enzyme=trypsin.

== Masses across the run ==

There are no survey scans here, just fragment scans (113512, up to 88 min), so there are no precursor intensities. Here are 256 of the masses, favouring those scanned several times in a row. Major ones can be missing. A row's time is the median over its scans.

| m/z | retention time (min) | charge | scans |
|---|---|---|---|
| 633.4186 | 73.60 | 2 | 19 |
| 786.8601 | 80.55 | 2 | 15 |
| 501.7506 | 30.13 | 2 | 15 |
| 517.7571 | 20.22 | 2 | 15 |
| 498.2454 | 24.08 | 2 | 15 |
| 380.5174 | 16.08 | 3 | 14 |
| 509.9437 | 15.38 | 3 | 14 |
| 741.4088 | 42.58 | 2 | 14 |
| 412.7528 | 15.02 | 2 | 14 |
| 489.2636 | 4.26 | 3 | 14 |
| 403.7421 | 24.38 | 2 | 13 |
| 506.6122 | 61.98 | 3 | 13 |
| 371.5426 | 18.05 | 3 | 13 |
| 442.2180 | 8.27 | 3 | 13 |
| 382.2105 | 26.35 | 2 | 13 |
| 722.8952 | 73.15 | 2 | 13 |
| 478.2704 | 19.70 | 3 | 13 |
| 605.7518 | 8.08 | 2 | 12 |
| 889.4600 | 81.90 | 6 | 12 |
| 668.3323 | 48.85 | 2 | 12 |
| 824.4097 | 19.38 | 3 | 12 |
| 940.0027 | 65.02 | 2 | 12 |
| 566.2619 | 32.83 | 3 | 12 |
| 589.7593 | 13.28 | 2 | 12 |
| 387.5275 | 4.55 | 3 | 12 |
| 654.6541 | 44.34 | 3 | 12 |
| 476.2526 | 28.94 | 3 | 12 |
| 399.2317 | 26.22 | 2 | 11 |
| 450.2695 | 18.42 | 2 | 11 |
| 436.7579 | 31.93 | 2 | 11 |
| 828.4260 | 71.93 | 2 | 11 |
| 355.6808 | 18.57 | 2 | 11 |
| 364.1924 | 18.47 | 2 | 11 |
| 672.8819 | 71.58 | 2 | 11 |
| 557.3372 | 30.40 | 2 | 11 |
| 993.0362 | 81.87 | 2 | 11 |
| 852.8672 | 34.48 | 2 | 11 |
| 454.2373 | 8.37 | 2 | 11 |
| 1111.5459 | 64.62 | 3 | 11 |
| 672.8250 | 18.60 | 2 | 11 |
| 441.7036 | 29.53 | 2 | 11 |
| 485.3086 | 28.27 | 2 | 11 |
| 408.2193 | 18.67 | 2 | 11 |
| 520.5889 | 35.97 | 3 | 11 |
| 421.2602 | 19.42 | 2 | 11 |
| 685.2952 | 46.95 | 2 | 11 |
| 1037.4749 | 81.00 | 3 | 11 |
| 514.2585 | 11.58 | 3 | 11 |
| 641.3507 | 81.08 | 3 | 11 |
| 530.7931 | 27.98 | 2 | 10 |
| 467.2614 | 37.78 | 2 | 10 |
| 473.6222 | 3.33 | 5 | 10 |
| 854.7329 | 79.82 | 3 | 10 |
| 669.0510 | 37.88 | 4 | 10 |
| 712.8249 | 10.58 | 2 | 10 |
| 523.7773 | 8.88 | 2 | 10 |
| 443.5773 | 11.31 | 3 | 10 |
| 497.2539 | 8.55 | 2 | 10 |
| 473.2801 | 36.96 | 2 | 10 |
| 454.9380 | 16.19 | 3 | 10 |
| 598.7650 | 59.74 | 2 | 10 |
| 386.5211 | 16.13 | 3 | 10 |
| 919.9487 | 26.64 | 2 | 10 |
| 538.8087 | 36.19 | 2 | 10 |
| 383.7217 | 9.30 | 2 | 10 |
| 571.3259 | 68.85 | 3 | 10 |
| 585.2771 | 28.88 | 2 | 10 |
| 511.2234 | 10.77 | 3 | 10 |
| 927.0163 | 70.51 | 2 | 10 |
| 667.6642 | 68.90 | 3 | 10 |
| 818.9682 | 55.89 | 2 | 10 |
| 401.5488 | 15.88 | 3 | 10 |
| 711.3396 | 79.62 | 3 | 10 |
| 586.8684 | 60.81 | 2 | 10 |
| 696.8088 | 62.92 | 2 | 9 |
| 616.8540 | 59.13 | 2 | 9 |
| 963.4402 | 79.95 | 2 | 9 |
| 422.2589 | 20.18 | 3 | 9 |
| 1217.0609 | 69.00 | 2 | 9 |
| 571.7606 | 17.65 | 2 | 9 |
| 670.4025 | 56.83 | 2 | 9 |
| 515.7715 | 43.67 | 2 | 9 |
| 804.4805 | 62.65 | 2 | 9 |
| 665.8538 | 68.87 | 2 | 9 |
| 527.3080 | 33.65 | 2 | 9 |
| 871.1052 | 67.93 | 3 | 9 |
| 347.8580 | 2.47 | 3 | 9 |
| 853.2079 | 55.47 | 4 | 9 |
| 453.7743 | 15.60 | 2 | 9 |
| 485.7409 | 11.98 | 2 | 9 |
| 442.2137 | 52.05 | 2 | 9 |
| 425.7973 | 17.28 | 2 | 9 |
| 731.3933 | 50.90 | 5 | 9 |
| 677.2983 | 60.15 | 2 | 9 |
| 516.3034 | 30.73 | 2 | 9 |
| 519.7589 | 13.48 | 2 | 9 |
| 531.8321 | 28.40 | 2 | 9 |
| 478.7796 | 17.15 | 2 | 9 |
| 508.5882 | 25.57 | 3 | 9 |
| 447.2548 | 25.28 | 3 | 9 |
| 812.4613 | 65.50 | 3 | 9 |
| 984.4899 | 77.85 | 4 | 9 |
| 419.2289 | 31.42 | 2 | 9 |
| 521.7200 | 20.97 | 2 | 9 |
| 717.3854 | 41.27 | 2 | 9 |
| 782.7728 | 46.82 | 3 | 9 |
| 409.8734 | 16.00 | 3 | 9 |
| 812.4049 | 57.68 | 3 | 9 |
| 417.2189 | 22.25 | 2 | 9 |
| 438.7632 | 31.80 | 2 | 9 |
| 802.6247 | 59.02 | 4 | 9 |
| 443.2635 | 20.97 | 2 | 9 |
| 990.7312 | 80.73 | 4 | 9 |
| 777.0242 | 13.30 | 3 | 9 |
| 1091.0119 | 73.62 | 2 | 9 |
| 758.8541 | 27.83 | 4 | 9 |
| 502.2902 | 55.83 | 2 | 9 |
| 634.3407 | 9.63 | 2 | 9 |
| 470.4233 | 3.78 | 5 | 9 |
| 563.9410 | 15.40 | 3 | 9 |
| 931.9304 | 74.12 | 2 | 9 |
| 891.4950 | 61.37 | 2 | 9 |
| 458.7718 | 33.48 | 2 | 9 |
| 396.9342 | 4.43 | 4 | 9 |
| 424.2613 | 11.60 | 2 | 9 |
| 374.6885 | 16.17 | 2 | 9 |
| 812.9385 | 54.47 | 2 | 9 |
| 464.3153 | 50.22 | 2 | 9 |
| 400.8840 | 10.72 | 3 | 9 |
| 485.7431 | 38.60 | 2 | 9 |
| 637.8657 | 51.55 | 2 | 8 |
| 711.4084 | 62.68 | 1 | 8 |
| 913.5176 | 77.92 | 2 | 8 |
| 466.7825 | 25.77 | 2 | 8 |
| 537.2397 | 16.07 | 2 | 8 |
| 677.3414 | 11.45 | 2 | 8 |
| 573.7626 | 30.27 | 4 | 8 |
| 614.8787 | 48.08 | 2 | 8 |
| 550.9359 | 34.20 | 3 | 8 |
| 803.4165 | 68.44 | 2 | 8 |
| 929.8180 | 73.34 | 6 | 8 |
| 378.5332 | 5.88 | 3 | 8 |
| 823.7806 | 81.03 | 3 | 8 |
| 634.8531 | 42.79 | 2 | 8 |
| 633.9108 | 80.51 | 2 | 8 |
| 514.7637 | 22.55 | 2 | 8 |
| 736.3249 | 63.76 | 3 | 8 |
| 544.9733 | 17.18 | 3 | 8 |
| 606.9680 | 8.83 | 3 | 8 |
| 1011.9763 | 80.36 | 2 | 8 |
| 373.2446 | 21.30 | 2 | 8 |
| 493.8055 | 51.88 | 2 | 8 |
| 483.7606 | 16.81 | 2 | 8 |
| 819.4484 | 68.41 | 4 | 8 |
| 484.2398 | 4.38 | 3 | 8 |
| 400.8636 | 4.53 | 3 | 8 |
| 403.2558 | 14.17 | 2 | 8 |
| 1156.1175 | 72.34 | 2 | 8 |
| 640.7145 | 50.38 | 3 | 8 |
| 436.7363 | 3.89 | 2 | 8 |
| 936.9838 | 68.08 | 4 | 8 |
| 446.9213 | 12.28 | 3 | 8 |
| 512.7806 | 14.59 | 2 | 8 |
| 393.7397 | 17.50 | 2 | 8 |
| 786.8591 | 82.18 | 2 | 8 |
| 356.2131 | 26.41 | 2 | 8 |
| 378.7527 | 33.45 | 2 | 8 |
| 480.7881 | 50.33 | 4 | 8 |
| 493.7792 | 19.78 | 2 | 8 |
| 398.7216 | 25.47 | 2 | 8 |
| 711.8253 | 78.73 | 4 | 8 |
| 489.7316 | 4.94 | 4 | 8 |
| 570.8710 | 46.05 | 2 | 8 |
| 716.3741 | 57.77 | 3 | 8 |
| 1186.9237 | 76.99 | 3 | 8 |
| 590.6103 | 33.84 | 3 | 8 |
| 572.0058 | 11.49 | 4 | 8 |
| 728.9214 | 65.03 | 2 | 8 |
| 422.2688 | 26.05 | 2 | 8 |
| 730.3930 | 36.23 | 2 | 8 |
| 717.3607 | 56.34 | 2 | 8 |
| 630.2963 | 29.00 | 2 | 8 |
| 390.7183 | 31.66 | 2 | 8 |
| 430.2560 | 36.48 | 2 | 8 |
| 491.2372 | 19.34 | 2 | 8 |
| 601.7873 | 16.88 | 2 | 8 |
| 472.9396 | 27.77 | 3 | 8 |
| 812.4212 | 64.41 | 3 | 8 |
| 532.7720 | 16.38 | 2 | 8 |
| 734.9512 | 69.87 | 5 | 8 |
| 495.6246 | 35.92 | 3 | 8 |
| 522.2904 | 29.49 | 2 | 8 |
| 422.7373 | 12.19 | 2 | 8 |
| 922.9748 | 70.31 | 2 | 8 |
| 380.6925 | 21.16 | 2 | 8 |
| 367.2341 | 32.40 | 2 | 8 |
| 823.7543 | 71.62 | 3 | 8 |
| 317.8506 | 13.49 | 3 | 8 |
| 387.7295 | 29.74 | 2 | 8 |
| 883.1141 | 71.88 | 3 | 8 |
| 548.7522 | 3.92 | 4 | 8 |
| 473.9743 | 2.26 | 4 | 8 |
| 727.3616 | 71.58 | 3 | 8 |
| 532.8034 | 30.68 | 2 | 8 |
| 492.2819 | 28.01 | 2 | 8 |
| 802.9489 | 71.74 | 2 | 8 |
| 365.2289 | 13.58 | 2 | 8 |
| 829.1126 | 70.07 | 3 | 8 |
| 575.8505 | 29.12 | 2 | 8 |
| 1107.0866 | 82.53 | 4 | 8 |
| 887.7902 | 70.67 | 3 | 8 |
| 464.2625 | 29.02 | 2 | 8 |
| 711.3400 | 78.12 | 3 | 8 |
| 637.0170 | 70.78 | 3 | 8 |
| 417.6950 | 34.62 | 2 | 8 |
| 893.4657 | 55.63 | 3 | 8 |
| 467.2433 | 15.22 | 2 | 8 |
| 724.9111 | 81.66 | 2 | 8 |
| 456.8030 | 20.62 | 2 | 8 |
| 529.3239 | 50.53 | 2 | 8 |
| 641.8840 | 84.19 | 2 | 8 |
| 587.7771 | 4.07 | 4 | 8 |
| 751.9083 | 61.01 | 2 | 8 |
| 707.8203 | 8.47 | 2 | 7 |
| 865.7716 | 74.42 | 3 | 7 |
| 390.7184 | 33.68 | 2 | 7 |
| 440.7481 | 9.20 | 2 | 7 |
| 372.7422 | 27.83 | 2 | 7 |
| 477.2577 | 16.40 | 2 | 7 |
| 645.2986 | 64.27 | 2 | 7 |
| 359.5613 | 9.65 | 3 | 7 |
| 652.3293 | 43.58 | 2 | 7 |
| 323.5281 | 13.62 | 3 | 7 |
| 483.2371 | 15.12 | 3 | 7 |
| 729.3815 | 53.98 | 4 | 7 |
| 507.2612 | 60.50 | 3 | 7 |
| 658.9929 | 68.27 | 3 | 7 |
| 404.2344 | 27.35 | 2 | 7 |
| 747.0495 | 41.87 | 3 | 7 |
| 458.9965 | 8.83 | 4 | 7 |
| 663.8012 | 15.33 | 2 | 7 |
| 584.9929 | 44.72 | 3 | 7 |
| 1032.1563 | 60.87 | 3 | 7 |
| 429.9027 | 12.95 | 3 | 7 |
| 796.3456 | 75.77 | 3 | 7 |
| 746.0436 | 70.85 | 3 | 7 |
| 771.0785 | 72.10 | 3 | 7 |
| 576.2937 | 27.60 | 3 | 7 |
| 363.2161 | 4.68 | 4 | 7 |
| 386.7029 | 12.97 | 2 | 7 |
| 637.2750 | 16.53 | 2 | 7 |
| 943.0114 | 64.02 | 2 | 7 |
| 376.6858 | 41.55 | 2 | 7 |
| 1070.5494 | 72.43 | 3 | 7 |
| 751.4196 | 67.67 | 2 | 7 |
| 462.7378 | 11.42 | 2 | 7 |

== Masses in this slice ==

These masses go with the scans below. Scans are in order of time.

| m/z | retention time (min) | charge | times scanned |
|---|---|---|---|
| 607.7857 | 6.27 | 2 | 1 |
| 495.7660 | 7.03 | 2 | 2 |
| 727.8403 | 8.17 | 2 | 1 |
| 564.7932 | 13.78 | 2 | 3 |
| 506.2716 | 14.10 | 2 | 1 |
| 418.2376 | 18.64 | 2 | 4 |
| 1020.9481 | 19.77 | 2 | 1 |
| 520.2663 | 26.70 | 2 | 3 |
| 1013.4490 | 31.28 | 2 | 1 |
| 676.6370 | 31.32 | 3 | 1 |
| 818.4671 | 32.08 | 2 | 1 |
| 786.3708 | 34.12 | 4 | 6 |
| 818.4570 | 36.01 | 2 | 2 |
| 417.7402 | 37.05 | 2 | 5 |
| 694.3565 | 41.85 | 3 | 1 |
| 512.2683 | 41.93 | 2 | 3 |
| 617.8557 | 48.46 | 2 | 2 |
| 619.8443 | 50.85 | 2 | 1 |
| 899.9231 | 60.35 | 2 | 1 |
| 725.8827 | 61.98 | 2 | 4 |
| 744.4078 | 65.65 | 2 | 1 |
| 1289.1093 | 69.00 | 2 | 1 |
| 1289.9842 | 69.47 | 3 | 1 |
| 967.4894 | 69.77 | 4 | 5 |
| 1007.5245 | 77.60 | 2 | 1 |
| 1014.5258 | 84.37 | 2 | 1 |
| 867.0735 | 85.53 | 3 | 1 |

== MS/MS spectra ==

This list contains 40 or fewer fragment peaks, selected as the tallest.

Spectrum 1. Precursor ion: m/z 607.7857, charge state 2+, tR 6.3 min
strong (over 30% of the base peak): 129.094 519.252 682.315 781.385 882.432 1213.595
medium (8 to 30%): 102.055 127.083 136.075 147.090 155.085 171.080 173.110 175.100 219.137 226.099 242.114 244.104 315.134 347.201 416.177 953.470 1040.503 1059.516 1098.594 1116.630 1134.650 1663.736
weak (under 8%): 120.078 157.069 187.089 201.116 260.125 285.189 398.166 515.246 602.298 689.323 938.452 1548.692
Possible identities:
* SSSATVYGDATR [99%]
Peak assignments:
682.315: y6
882.432: y8
781.385: y7
519.252: y5
1040.503: y10
953.470: y9
347.201: y3
136.075: imm. Y
242.114: int(SAT-H2O)
416.177: b5-H2O
515.246: b6-H2O
260.125: int(SAT)

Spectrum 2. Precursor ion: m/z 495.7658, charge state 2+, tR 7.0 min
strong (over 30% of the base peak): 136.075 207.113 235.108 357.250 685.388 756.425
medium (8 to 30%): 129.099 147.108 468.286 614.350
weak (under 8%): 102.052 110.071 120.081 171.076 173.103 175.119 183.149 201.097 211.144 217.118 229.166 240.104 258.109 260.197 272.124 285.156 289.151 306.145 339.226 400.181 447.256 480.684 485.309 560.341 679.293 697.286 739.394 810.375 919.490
Possible identities:
* AYAAEQPLK [99%]
Peak assignments:
207.113: a2
756.425: y7
136.075: imm. Y
357.250: y3
685.388: y6
235.108: b2
614.350: y5
468.286: y4-NH3
306.145: b3
485.309: y4
211.144: int(PL)
260.197: y2
183.149: int(PL-CO)
400.181: int(AAEQ)
272.124: int(AAE)
258.109: int(EQ)
739.394: y7-NH3
919.490: y8

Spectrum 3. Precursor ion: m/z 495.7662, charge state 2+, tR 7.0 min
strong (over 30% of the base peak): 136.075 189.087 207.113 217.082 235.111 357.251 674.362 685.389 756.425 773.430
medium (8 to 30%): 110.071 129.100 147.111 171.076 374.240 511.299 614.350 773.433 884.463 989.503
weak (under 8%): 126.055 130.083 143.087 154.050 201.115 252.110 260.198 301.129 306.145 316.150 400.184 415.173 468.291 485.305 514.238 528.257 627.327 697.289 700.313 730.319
Same precursor as scan 2 and at about the same time. The peaks in common include scan 2's b2, b3, y2, y3, y4, y5, y6 and y7.
Possible identities:
* AYAAEQPLK [99%]
Peak assignments:
756.425: y7
207.113: a2
136.075: imm. Y
685.389: y6
235.111: b2
357.251: y3
147.111: y1
614.350: y5
306.145: b3
468.291: y4-NH3
485.305: y4
400.184: int(AAEQ)
260.198: y2

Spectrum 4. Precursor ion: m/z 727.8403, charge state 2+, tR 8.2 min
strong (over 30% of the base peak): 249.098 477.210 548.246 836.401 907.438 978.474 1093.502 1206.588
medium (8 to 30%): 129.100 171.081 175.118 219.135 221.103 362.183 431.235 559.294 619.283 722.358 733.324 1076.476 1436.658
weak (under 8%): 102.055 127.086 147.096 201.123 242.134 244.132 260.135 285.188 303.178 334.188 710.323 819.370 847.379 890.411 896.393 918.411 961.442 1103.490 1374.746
Possible identities:
* [-17.0265]-QHLDAANYQQQR [99%]
Peak assignments:
249.098: b2
1093.502: y9
477.210: b4
907.438: y7
978.474: y8
836.401: y6
548.246: b5
1206.588: y10
221.103: a2
722.358: y5
362.183: b3
559.294: y4
175.118: y1
619.283: b6
1076.476: y9-NH3
733.324: b7
431.235: y3
961.442: y8-NH3
303.178: y2
890.411: y7-NH3
819.370: y6-NH3
896.393: b8
334.188: a3

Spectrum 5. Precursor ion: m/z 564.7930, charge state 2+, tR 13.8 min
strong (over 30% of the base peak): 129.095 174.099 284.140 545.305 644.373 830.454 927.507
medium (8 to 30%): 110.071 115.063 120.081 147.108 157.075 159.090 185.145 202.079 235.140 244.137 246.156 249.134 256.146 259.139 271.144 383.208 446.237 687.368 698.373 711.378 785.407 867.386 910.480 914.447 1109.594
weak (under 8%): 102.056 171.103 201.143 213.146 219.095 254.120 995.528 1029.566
Possible identities:
* NSPWVVNNAK [99%]
Peak assignments:
927.507: y8
644.373: y6
830.454: y7
545.305: y5
284.140: int(PW)
256.146: int(PW-CO)
446.237: y4
383.208: int(PWV)
159.090: imm. W
910.480: y8-NH3

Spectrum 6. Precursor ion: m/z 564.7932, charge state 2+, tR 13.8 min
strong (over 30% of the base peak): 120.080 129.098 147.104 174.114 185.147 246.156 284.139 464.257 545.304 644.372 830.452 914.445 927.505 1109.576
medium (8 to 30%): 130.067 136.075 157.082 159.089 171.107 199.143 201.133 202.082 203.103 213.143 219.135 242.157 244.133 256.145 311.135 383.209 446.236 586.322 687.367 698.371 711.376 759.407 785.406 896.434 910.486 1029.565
The same precursor as scan 5 and at about the same time. Shared peaks include scan 5's y4, y5, y6, y7 and y8.
Possible identities:
* NSPWVVNNAK [99%]
Peak assignments:
464.257: y8²⁺
644.372: y6
830.452: y7
927.505: y8
545.304: y5
202.082: b2
446.236: y4
910.486: y8-NH3
159.089: imm. W
383.209: int(PWV)

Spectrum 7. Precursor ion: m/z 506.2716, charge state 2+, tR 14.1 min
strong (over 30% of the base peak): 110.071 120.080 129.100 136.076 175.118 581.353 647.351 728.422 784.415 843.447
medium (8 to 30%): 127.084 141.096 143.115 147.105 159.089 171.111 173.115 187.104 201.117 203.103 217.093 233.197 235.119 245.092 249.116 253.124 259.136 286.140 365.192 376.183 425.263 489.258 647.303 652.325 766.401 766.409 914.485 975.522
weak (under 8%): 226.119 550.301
Possible identities:
* VQHPFLDR [98%]
Peak assignments:
647.351: y5
110.071: imm. H
784.415: y6
120.080: imm. F
175.118: y1
365.192: b3
766.401: y6-H2O
550.301: y4

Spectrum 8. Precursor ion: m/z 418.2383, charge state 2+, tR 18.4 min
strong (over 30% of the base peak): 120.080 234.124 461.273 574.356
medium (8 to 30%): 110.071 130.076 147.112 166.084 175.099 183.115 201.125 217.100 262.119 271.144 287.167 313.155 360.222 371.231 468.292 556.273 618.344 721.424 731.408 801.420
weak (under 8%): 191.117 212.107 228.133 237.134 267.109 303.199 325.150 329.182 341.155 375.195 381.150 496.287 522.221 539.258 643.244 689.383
Possible identities:
* NFLTGGVK [99%]
Peak assignments:
120.080: imm. F
574.356: y6
461.273: y5
234.124: a2
360.222: y4
147.112: y1
721.424: y7
262.119: b2
303.199: y3
329.182: int(LTGG)

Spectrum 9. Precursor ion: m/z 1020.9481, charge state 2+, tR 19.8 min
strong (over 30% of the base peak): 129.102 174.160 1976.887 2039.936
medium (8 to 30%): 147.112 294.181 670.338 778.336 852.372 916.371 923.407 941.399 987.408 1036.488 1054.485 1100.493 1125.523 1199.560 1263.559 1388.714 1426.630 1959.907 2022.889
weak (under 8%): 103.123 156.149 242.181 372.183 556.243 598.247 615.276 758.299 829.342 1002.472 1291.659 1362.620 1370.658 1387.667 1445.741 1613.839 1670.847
Possible identities:
* KQDNEYYIASASDM[+15.9949]DFK [99%]
Peak assignments:
129.102: y1-H2O
987.408: y9
923.407: y9-CH4SO
916.371: y8
294.181: y2
1054.485: b8
1100.493: y10
1036.488: y10-CH4SO
941.399: b7
1263.559: y11
1199.560: y11-CH4SO
852.372: y8-CH4SO
1125.523: b9
1426.630: y12
778.336: b6
147.112: y1
758.299: y6
1362.620: y12-CH4SO
556.243: y4
829.342: y7
598.247: b5-NH3
372.183: b3
615.276: b5

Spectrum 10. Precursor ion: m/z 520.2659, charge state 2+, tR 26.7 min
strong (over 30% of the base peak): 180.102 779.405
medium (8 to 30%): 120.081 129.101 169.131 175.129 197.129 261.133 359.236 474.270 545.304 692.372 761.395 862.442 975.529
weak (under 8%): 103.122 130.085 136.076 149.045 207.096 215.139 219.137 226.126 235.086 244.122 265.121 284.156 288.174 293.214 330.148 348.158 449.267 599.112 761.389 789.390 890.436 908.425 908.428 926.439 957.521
Possible identities:
* LM[+15.9949]SFADAIR [99%]
Peak assignments:
779.405: y7
692.372: y6
545.304: y5
359.236: y3
862.442: y8-CH4SO
120.081: imm. F
197.129: b2-CH4SO
474.270: y4
761.395: y7-H2O
926.439: y8
908.428: y8-H2O
348.158: b3
330.148: b3-H2O

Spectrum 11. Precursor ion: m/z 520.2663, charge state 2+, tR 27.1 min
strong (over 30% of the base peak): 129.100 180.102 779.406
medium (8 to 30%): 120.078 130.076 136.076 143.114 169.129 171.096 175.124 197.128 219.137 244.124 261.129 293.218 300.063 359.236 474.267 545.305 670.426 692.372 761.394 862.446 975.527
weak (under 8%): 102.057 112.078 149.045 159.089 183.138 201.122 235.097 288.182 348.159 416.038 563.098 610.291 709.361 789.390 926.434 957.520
The same precursor as scan 10 and at about the same time. The peaks in common include that scan's b3, y4, y5, y6, y7 and y8.
Possible identities:
* LM[+15.9949]SFADAIR [99%]
Peak assignments:
779.406: y7
692.372: y6
545.305: y5
862.446: y8-CH4SO
197.128: b2-CH4SO
761.394: y7-H2O
261.129: b2
474.267: y4
926.434: y8
348.159: b3

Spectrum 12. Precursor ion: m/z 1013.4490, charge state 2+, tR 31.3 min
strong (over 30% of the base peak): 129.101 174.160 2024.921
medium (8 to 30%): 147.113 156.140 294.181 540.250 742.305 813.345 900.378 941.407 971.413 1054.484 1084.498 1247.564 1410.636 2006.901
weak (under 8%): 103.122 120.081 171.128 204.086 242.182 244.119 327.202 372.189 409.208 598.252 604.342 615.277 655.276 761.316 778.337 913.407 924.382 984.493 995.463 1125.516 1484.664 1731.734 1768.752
Possible identities:
* KQDNEYYIASASDMDFK with an M+1 precursor [99%]
Peak assignments:
129.101: y1-H2O
971.413: y9
294.181: y2
1247.564: y11
1084.498: y10
900.378: y8
941.407: b7
1054.484: b8
147.113: y1
1410.636: y12
813.345: y7
540.250: y4
742.305: y6
1125.516: b9
778.337: b6
409.208: y3
120.081: imm. F
372.189: b3
598.252: b5-NH3
615.277: b5
1731.734: b15
655.276: y5
913.407: a7
924.382: b7-NH3
761.316: b6-NH3
1768.752: y15

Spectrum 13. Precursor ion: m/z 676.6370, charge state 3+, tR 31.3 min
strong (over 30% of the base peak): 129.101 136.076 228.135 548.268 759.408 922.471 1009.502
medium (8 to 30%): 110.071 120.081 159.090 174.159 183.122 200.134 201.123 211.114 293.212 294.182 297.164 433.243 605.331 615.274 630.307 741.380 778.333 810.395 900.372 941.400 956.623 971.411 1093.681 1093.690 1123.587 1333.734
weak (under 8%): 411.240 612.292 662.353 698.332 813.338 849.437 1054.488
Possible identities:
* KQDNEYYIASASDMDFK with an M+3 precursor [90%]
Peak assignments:
129.101: y1-H2O
136.076: imm. Y
941.400: b7
778.333: b6
971.411: y9
900.372: y8
120.081: imm. F
615.274: b5
294.182: y2
813.338: y7
1054.488: b8

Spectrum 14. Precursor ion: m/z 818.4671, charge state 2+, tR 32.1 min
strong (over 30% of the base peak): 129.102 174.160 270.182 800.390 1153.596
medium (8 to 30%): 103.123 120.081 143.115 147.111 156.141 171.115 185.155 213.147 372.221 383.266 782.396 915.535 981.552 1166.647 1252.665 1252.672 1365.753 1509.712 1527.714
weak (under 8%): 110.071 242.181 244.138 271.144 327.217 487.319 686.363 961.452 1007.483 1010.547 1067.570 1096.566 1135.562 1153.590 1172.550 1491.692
Possible identities:
* AVVIVGDSNGHVGLGIK with an M+1 precursor [99%]
Peak assignments:
129.102: y1-H2O
1153.596: y12
270.182: b3
1252.665: y13
171.115: b2
383.266: b4
147.111: y1
1365.753: y14
981.552: y10
487.319: y5
1096.566: y11
242.181: a3
110.071: imm. H

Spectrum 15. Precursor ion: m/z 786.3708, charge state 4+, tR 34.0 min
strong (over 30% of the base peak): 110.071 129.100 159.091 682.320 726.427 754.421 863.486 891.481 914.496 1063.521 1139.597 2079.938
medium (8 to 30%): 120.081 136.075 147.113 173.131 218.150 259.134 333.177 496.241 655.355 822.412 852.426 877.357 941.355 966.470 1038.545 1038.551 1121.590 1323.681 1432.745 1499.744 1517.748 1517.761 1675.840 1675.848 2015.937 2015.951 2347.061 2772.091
Possible identities:
* SLNRPSVHFTPSHGWM[+15.9949]NDPNGLWYDAK [90%]
* SLNRPSVHFTPSHGW[+15.9949]MNDPNGLWYDAK [10%]
Localization is not certain.
Peak assignments for the leading candidate:
110.071: imm. H
754.421: b7
891.481: b8
159.091: imm. W
1139.597: b10
726.427: a7
1063.521: y9
863.486: a8
682.320: y5
2079.938: b18
218.150: y2
2015.951: b18-CH4SO
852.426: y7
496.241: y4
1517.761: b14
173.131: a2
333.177: y3
1038.551: b9
147.113: y1
1323.681: b12
120.081: imm. F
136.075: imm. Y
966.470: y8
1499.744: b14-H2O
655.355: b6
1121.590: b10-H2O

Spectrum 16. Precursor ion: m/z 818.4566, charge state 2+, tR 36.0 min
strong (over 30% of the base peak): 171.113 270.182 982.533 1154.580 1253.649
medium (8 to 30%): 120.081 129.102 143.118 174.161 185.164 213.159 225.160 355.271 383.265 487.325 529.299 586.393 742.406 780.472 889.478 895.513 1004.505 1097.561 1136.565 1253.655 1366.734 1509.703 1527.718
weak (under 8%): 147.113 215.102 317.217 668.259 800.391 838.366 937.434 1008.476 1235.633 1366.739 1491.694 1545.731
Possible identities:
* AVVIVGDSN[+0.9840]GHVGLGIK [98%]
Peak assignments:
1154.580: y12
270.182: b3
1253.649: y13
171.113: b2
982.533: y10
383.265: b4
780.472: y8
129.102: y1-H2O
185.164: int(VI-CO)
1366.734: y14
487.325: y5
143.118: a2
1097.561: y11
213.159: int(VI)
586.393: y6
1136.565: y12-H2O
355.271: a4
1235.633: y13-H2O
147.113: y1
317.217: y3

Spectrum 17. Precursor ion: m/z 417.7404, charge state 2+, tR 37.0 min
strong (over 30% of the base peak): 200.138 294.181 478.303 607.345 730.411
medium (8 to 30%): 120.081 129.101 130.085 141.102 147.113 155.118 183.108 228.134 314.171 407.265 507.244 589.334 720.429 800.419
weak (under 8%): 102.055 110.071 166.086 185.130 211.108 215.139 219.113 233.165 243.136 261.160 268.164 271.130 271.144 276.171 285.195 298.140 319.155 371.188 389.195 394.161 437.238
Possible identities:
* NIEALFK [99%]
Peak assignments:
200.138: a2
607.345: y5
294.181: y2
478.303: y4
147.113: y1
129.101: y1-H2O
120.081: imm. F
589.334: y5-H2O
314.171: int(IEA)
407.265: y3
130.085: y1-NH3
228.134: b2
720.429: y6
211.108: b2-NH3
276.171: y2-H2O
102.055: imm. E
233.165: int(LF-CO)
215.139: int(IE-CO)
185.130: int(AL)
243.136: int(IE)
261.160: int(LF)

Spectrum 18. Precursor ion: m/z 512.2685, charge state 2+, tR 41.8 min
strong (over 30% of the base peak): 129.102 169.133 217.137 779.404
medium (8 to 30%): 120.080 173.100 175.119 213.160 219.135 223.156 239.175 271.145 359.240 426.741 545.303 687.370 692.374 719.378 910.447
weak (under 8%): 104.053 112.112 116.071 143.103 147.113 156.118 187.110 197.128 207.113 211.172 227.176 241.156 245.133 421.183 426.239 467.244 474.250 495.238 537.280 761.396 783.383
Against scan 10, the neutral mass is about 15.99 Da lighter. Recurring here: that scan's y3, y5, y6 and y7. Shifted by that mass: scan 10's y8 to 910.447.
Possible identities:
* LMSFADAIR [99%]
Peak assignments:
779.404: y7
217.137: a2
545.303: y5
692.374: y6
910.447: y8
120.080: imm. F
359.240: y3
175.119: y1
245.133: b2
104.053: imm. M
761.396: y7-H2O

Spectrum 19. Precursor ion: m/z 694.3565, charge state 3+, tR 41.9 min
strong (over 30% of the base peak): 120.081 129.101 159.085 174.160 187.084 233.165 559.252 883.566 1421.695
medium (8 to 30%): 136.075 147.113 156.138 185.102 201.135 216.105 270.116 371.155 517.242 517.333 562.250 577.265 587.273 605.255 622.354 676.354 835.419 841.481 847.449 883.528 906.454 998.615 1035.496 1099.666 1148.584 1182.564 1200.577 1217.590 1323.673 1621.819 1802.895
Possible identities:
* FIQATVSWIEAGDKETSAK [90%]
Peak assignments:
129.101: y1-H2O
120.081: imm. F
233.165: a2
1421.695: y13
1035.496: y10
1148.584: y11
906.454: y9
1802.895: y17-H2O
147.113: y1
835.419: y8
1621.819: y15

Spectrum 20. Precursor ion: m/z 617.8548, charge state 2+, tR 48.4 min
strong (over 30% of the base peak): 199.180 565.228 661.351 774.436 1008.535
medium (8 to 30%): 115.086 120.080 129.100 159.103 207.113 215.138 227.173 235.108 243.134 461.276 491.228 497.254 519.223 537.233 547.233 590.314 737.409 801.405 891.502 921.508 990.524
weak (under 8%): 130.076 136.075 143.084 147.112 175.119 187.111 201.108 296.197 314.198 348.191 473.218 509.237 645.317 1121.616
Possible identities:
* LISFLAENSLK [99%]
Peak assignments:
1008.535: y9
199.180: a2
661.351: y6
774.436: b7
227.173: b2
921.508: y8
120.080: imm. F
207.113: int(SF-CO)
461.276: b4
590.314: y5
990.524: y9-H2O
235.108: int(SF)
348.191: int(ISF)
147.112: y1
1121.616: y10
296.197: b3-H2O

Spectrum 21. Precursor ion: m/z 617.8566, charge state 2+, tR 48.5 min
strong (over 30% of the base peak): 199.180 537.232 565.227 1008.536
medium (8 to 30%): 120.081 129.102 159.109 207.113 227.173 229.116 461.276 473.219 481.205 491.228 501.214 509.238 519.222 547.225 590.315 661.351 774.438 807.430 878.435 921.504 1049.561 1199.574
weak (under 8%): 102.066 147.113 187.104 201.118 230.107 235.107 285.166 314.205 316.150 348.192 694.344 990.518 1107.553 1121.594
The same precursor as scan 20 and at about the same time. Shared peaks include that scan's b2, b4, b7, y1, y5, y6, y8 and y9.
Possible identities:
* LISFLAENSLK [99%]
Peak assignments:
1008.536: y9
199.180: a2
661.351: y6
774.438: b7
227.173: b2
921.504: y8
129.102: y1-H2O
120.081: imm. F
590.315: y5
207.113: int(SF-CO)
461.276: b4
990.518: y9-H2O
147.113: y1
314.205: b3
235.107: int(SF)
348.192: int(ISF)

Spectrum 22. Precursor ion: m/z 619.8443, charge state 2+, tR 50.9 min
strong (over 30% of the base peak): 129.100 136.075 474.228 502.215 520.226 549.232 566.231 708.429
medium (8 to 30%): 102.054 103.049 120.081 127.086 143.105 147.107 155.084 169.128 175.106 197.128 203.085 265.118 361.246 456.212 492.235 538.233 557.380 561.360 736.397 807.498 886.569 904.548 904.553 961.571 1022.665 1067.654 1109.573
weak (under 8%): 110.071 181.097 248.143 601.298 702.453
Possible identities:
* GGYGPVFSITLK [99%]
Peak assignments:
136.075: imm. Y
708.429: y6
961.571: y9
904.548: y8
807.498: y7
120.081: imm. F
361.246: y3
561.360: y5

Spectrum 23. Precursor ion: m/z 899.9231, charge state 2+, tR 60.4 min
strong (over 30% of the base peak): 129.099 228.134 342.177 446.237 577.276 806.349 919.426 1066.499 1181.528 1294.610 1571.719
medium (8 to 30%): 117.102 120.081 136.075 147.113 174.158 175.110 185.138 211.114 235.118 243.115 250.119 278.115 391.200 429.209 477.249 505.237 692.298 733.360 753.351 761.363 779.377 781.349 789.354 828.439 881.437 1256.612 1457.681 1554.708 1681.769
Possible identities:
* VQNYLDFLNDMPSSR [99%]
Peak assignments:
1181.528: y10
1294.610: y11
1066.499: y9
577.276: y5
228.134: b2
806.349: y7
446.237: y4
1571.719: y13
919.426: y8
342.177: b3
1457.681: y12
120.081: imm. F
136.075: imm. Y
250.119: int(NY-CO)
692.298: y6
505.237: b4
477.249: a4
278.115: int(NY)
733.360: b6
391.200: int(NYL)
1681.769: y14-H2O
429.209: y4-NH3

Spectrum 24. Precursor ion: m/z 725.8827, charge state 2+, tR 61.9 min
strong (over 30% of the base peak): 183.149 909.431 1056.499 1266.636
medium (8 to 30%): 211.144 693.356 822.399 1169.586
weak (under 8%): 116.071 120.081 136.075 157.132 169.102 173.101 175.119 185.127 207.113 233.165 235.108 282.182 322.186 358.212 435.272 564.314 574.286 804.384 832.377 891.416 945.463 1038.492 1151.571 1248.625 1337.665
Possible identities:
* LAPLFSEEELFR [99%]
Peak assignments:
1056.499: y8
909.431: y7
1266.636: y10
183.149: int(PL-CO)
1169.586: y9
211.144: int(PL)
822.399: y6
693.356: y5
157.132: a2
358.212: int(PLF)
282.182: b3
120.081: imm. F
175.119: y1
564.314: y4
1038.492: y8-H2O
185.127: b2
1248.625: y10-H2O
435.272: y3
1337.665: y11
322.186: y2
891.416: y7-H2O
207.113: int(FS-CO)
804.384: y6-H2O
1151.571: y9-H2O
235.108: int(FS)
574.286: int(PLFSE)

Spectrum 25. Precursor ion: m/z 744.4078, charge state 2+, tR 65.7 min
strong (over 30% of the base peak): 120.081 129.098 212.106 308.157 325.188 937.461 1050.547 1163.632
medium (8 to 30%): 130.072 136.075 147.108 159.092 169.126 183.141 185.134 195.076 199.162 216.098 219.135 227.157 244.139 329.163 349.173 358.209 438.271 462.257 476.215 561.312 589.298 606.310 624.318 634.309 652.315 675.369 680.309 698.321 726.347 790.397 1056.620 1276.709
Possible identities:
* NPLILFDNVISDK [99%]
Peak assignments:
1050.547: y9
325.188: b3
937.461: y8
1163.632: y10
212.106: b2
120.081: imm. F
349.173: y3
790.397: y7
462.257: y4
438.271: b4
675.369: y6
1276.709: y11
476.215: int(FDNV)
195.076: b2-NH3

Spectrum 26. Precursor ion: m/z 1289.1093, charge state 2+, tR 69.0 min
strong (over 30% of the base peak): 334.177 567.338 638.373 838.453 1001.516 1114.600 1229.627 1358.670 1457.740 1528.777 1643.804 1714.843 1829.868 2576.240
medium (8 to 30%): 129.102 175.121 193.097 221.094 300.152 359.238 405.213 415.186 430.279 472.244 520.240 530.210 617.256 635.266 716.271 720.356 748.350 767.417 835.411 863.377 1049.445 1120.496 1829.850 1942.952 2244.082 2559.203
Possible identities: no reliable match

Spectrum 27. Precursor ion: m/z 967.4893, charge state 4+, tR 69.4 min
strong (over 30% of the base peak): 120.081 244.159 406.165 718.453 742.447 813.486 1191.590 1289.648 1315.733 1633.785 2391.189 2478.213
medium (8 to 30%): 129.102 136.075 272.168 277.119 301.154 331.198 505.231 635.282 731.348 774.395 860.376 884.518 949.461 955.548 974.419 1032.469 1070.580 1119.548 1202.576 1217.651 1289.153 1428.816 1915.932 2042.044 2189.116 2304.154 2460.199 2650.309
Possible identities:
* LKDVVGYTEDAVVSSDFLGDTHSTIFDAAAGIQLSPK [90%]
Peak assignments:
2478.213: y24
742.447: y7
1289.648: precursor³⁺
813.486: y8
1191.590: b11
120.081: imm. F
2391.189: y23
884.518: y9
1217.651: y12
2189.116: y21
129.102: y1-H2O
331.198: y3
955.548: y10
136.075: imm. Y
1070.580: y11
1289.153: y25²⁺
2304.154: y22
2460.199: y24-H2O
2042.044: y20
2650.309: b25

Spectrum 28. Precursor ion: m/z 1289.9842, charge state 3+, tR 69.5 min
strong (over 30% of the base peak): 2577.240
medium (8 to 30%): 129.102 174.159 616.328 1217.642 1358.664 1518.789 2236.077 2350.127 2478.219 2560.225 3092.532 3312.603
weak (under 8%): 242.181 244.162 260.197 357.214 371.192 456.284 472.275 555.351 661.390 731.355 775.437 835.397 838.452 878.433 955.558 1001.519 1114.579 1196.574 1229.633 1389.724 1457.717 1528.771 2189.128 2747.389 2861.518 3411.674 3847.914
Possible identities:
* LKDVVGYTEDAVVSSDFLGDTHSTIFDAAAGIQLSPK with an M+1 precursor [90%]
Peak assignments:
2560.225: y25-NH3
3312.603: y32
129.102: y1-H2O
2478.219: y24
3092.532: y30
1217.642: y12
244.162: y2
2747.389: y27
955.558: y10
555.351: b5
775.437: b7
371.192: int(DVVG)
3411.674: y33
2189.128: y21
456.284: b4
357.214: b3
1389.724: b13

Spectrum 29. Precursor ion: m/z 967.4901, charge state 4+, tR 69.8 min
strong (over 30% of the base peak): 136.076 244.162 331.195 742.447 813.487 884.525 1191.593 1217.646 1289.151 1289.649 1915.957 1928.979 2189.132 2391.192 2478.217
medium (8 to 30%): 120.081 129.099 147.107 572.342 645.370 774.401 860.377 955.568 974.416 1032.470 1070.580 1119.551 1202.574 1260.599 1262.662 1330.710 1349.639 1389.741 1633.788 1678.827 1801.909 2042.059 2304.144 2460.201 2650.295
Same precursor as scan 27 and at about the same time. Shared peaks include that scan's y11, y12, y20, y21, y22, y23, y24 and y25²⁺.
Possible identities:
* LKDVVGYTEDAVVSSDFLGDTHSTIFDAAAGIQLSPK [90%]
Peak assignments:
2478.217: y24
742.447: y7
1289.649: precursor³⁺
813.487: y8
1191.593: b11
2391.192: y23
1928.979: y19
884.525: y9
1289.151: y25²⁺
1217.646: y12
331.195: y3
136.076: imm. Y
2189.132: y21
120.081: imm. F
1070.580: y11
2304.144: y22
955.568: y10
2042.059: y20
2650.295: b25
1389.741: b13
2460.201: y24-H2O
572.342: y5
1678.827: b16
1260.599: b24-NH3²⁺

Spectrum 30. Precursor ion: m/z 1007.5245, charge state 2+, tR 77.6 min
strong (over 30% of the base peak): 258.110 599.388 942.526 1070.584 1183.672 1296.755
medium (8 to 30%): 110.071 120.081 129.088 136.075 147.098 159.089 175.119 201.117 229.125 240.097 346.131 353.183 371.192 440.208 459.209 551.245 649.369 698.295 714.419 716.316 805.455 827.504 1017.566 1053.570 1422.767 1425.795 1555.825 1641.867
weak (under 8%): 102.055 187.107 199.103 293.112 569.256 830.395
Possible identities:
* EQISEEILQDIDPTLLR with an M+2 precursor [90%]
Peak assignments:
599.388: y5
1183.672: y10
1070.584: y9
258.110: b2
942.526: y8
1296.755: y11
1641.867: y14
1425.795: y12
240.097: b2-H2O
827.504: y7
714.419: y6
175.119: y1
716.316: b6
1053.570: y9-NH3
698.295: b6-H2O
353.183: b3-H2O
459.209: int(ISEE)
371.192: b3
569.256: b5-H2O
102.055: a1

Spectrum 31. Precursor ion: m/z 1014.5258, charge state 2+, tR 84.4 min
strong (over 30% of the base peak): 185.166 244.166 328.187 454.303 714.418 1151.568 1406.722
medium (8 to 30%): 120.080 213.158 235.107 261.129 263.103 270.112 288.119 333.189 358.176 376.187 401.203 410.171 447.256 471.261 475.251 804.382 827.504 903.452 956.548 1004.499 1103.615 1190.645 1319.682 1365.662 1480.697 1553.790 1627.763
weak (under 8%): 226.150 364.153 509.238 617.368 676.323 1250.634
Possible identities:
* VIDFFSESFEIPYPLPK [99%]
Peak assignments:
714.418: y6
328.187: b3
454.303: y4
244.166: y2
1406.722: y12
185.166: a2
1190.645: y10
120.080: imm. F
1553.790: y13
827.504: y7
471.261: int(IPYP)
213.158: b2
1103.615: y9
1319.682: y11
410.171: int(DFF)
956.548: y8
263.103: int(DF)
235.107: int(FS)
475.251: b4
376.187: int(IDF)
358.176: int(PYP)
617.368: y5
364.153: int(FSE)

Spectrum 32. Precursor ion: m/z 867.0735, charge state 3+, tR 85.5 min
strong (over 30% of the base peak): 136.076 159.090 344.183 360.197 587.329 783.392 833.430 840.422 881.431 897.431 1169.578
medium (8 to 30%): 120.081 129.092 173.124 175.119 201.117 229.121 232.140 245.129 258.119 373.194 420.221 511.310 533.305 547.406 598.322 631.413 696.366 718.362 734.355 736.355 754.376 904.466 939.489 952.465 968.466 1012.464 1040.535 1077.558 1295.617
Possible identities:
* TGSYDFILDYIDDLAYM[+15.9949]NIGAGR [90%]
Peak assignments:
136.076: imm. Y
360.197: y4
897.431: b8
587.329: y6
833.430: y8-CH4SO
120.081: imm. F
968.466: y9
734.355: y7
904.466: y9-CH4SO
175.119: y1
1012.464: b9
232.140: y2

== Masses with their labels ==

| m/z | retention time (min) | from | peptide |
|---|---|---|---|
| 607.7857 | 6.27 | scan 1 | SSSATVYGDATR |
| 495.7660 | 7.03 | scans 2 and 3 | AYAAEQPLK |
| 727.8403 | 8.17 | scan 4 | [-17.0265]-QHLDAANYQQQR |
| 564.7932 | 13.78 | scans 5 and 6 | NSPWVVNNAK |
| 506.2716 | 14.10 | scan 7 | VQHPFLDR |
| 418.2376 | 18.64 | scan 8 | NFLTGGVK |
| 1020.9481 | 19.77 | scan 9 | KQDNEYYIASASDM[+15.9949]DFK |
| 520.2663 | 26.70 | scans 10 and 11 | LM[+15.9949]SFADAIR |
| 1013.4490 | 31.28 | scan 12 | KQDNEYYIASASDMDFK with an M+1 precursor |
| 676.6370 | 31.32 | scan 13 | KQDNEYYIASASDMDFK with an M+3 precursor |
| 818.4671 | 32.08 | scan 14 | AVVIVGDSNGHVGLGIK with an M+1 precursor |
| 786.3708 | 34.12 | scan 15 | SLNRPSVHFTPSHGWM[+15.9949]NDPNGLWYDAK (site uncertain) |
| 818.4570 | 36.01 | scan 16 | AVVIVGDSN[+0.9840]GHVGLGIK |
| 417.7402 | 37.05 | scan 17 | NIEALFK |
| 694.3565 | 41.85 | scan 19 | FIQATVSWIEAGDKETSAK |
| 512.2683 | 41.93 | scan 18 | LMSFADAIR |
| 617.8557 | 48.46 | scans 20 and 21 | LISFLAENSLK |
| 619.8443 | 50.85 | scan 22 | GGYGPVFSITLK |
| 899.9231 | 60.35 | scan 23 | VQNYLDFLNDMPSSR |
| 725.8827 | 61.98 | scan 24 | LAPLFSEEELFR |
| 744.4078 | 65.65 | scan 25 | NPLILFDNVISDK |
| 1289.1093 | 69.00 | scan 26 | unassigned |
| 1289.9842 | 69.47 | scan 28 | LKDVVGYTEDAVVSSDFLGDTHSTIFDAAAGIQLSPK with an M+1 precursor |
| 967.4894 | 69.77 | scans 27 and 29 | LKDVVGYTEDAVVSSDFLGDTHSTIFDAAAGIQLSPK |
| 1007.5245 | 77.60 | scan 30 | EQISEEILQDIDPTLLR with an M+2 precursor |
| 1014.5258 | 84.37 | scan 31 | VIDFFSESFEIPYPLPK |
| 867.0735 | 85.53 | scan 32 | TGSYDFILDYIDDLAYM[+15.9949]NIGAGR |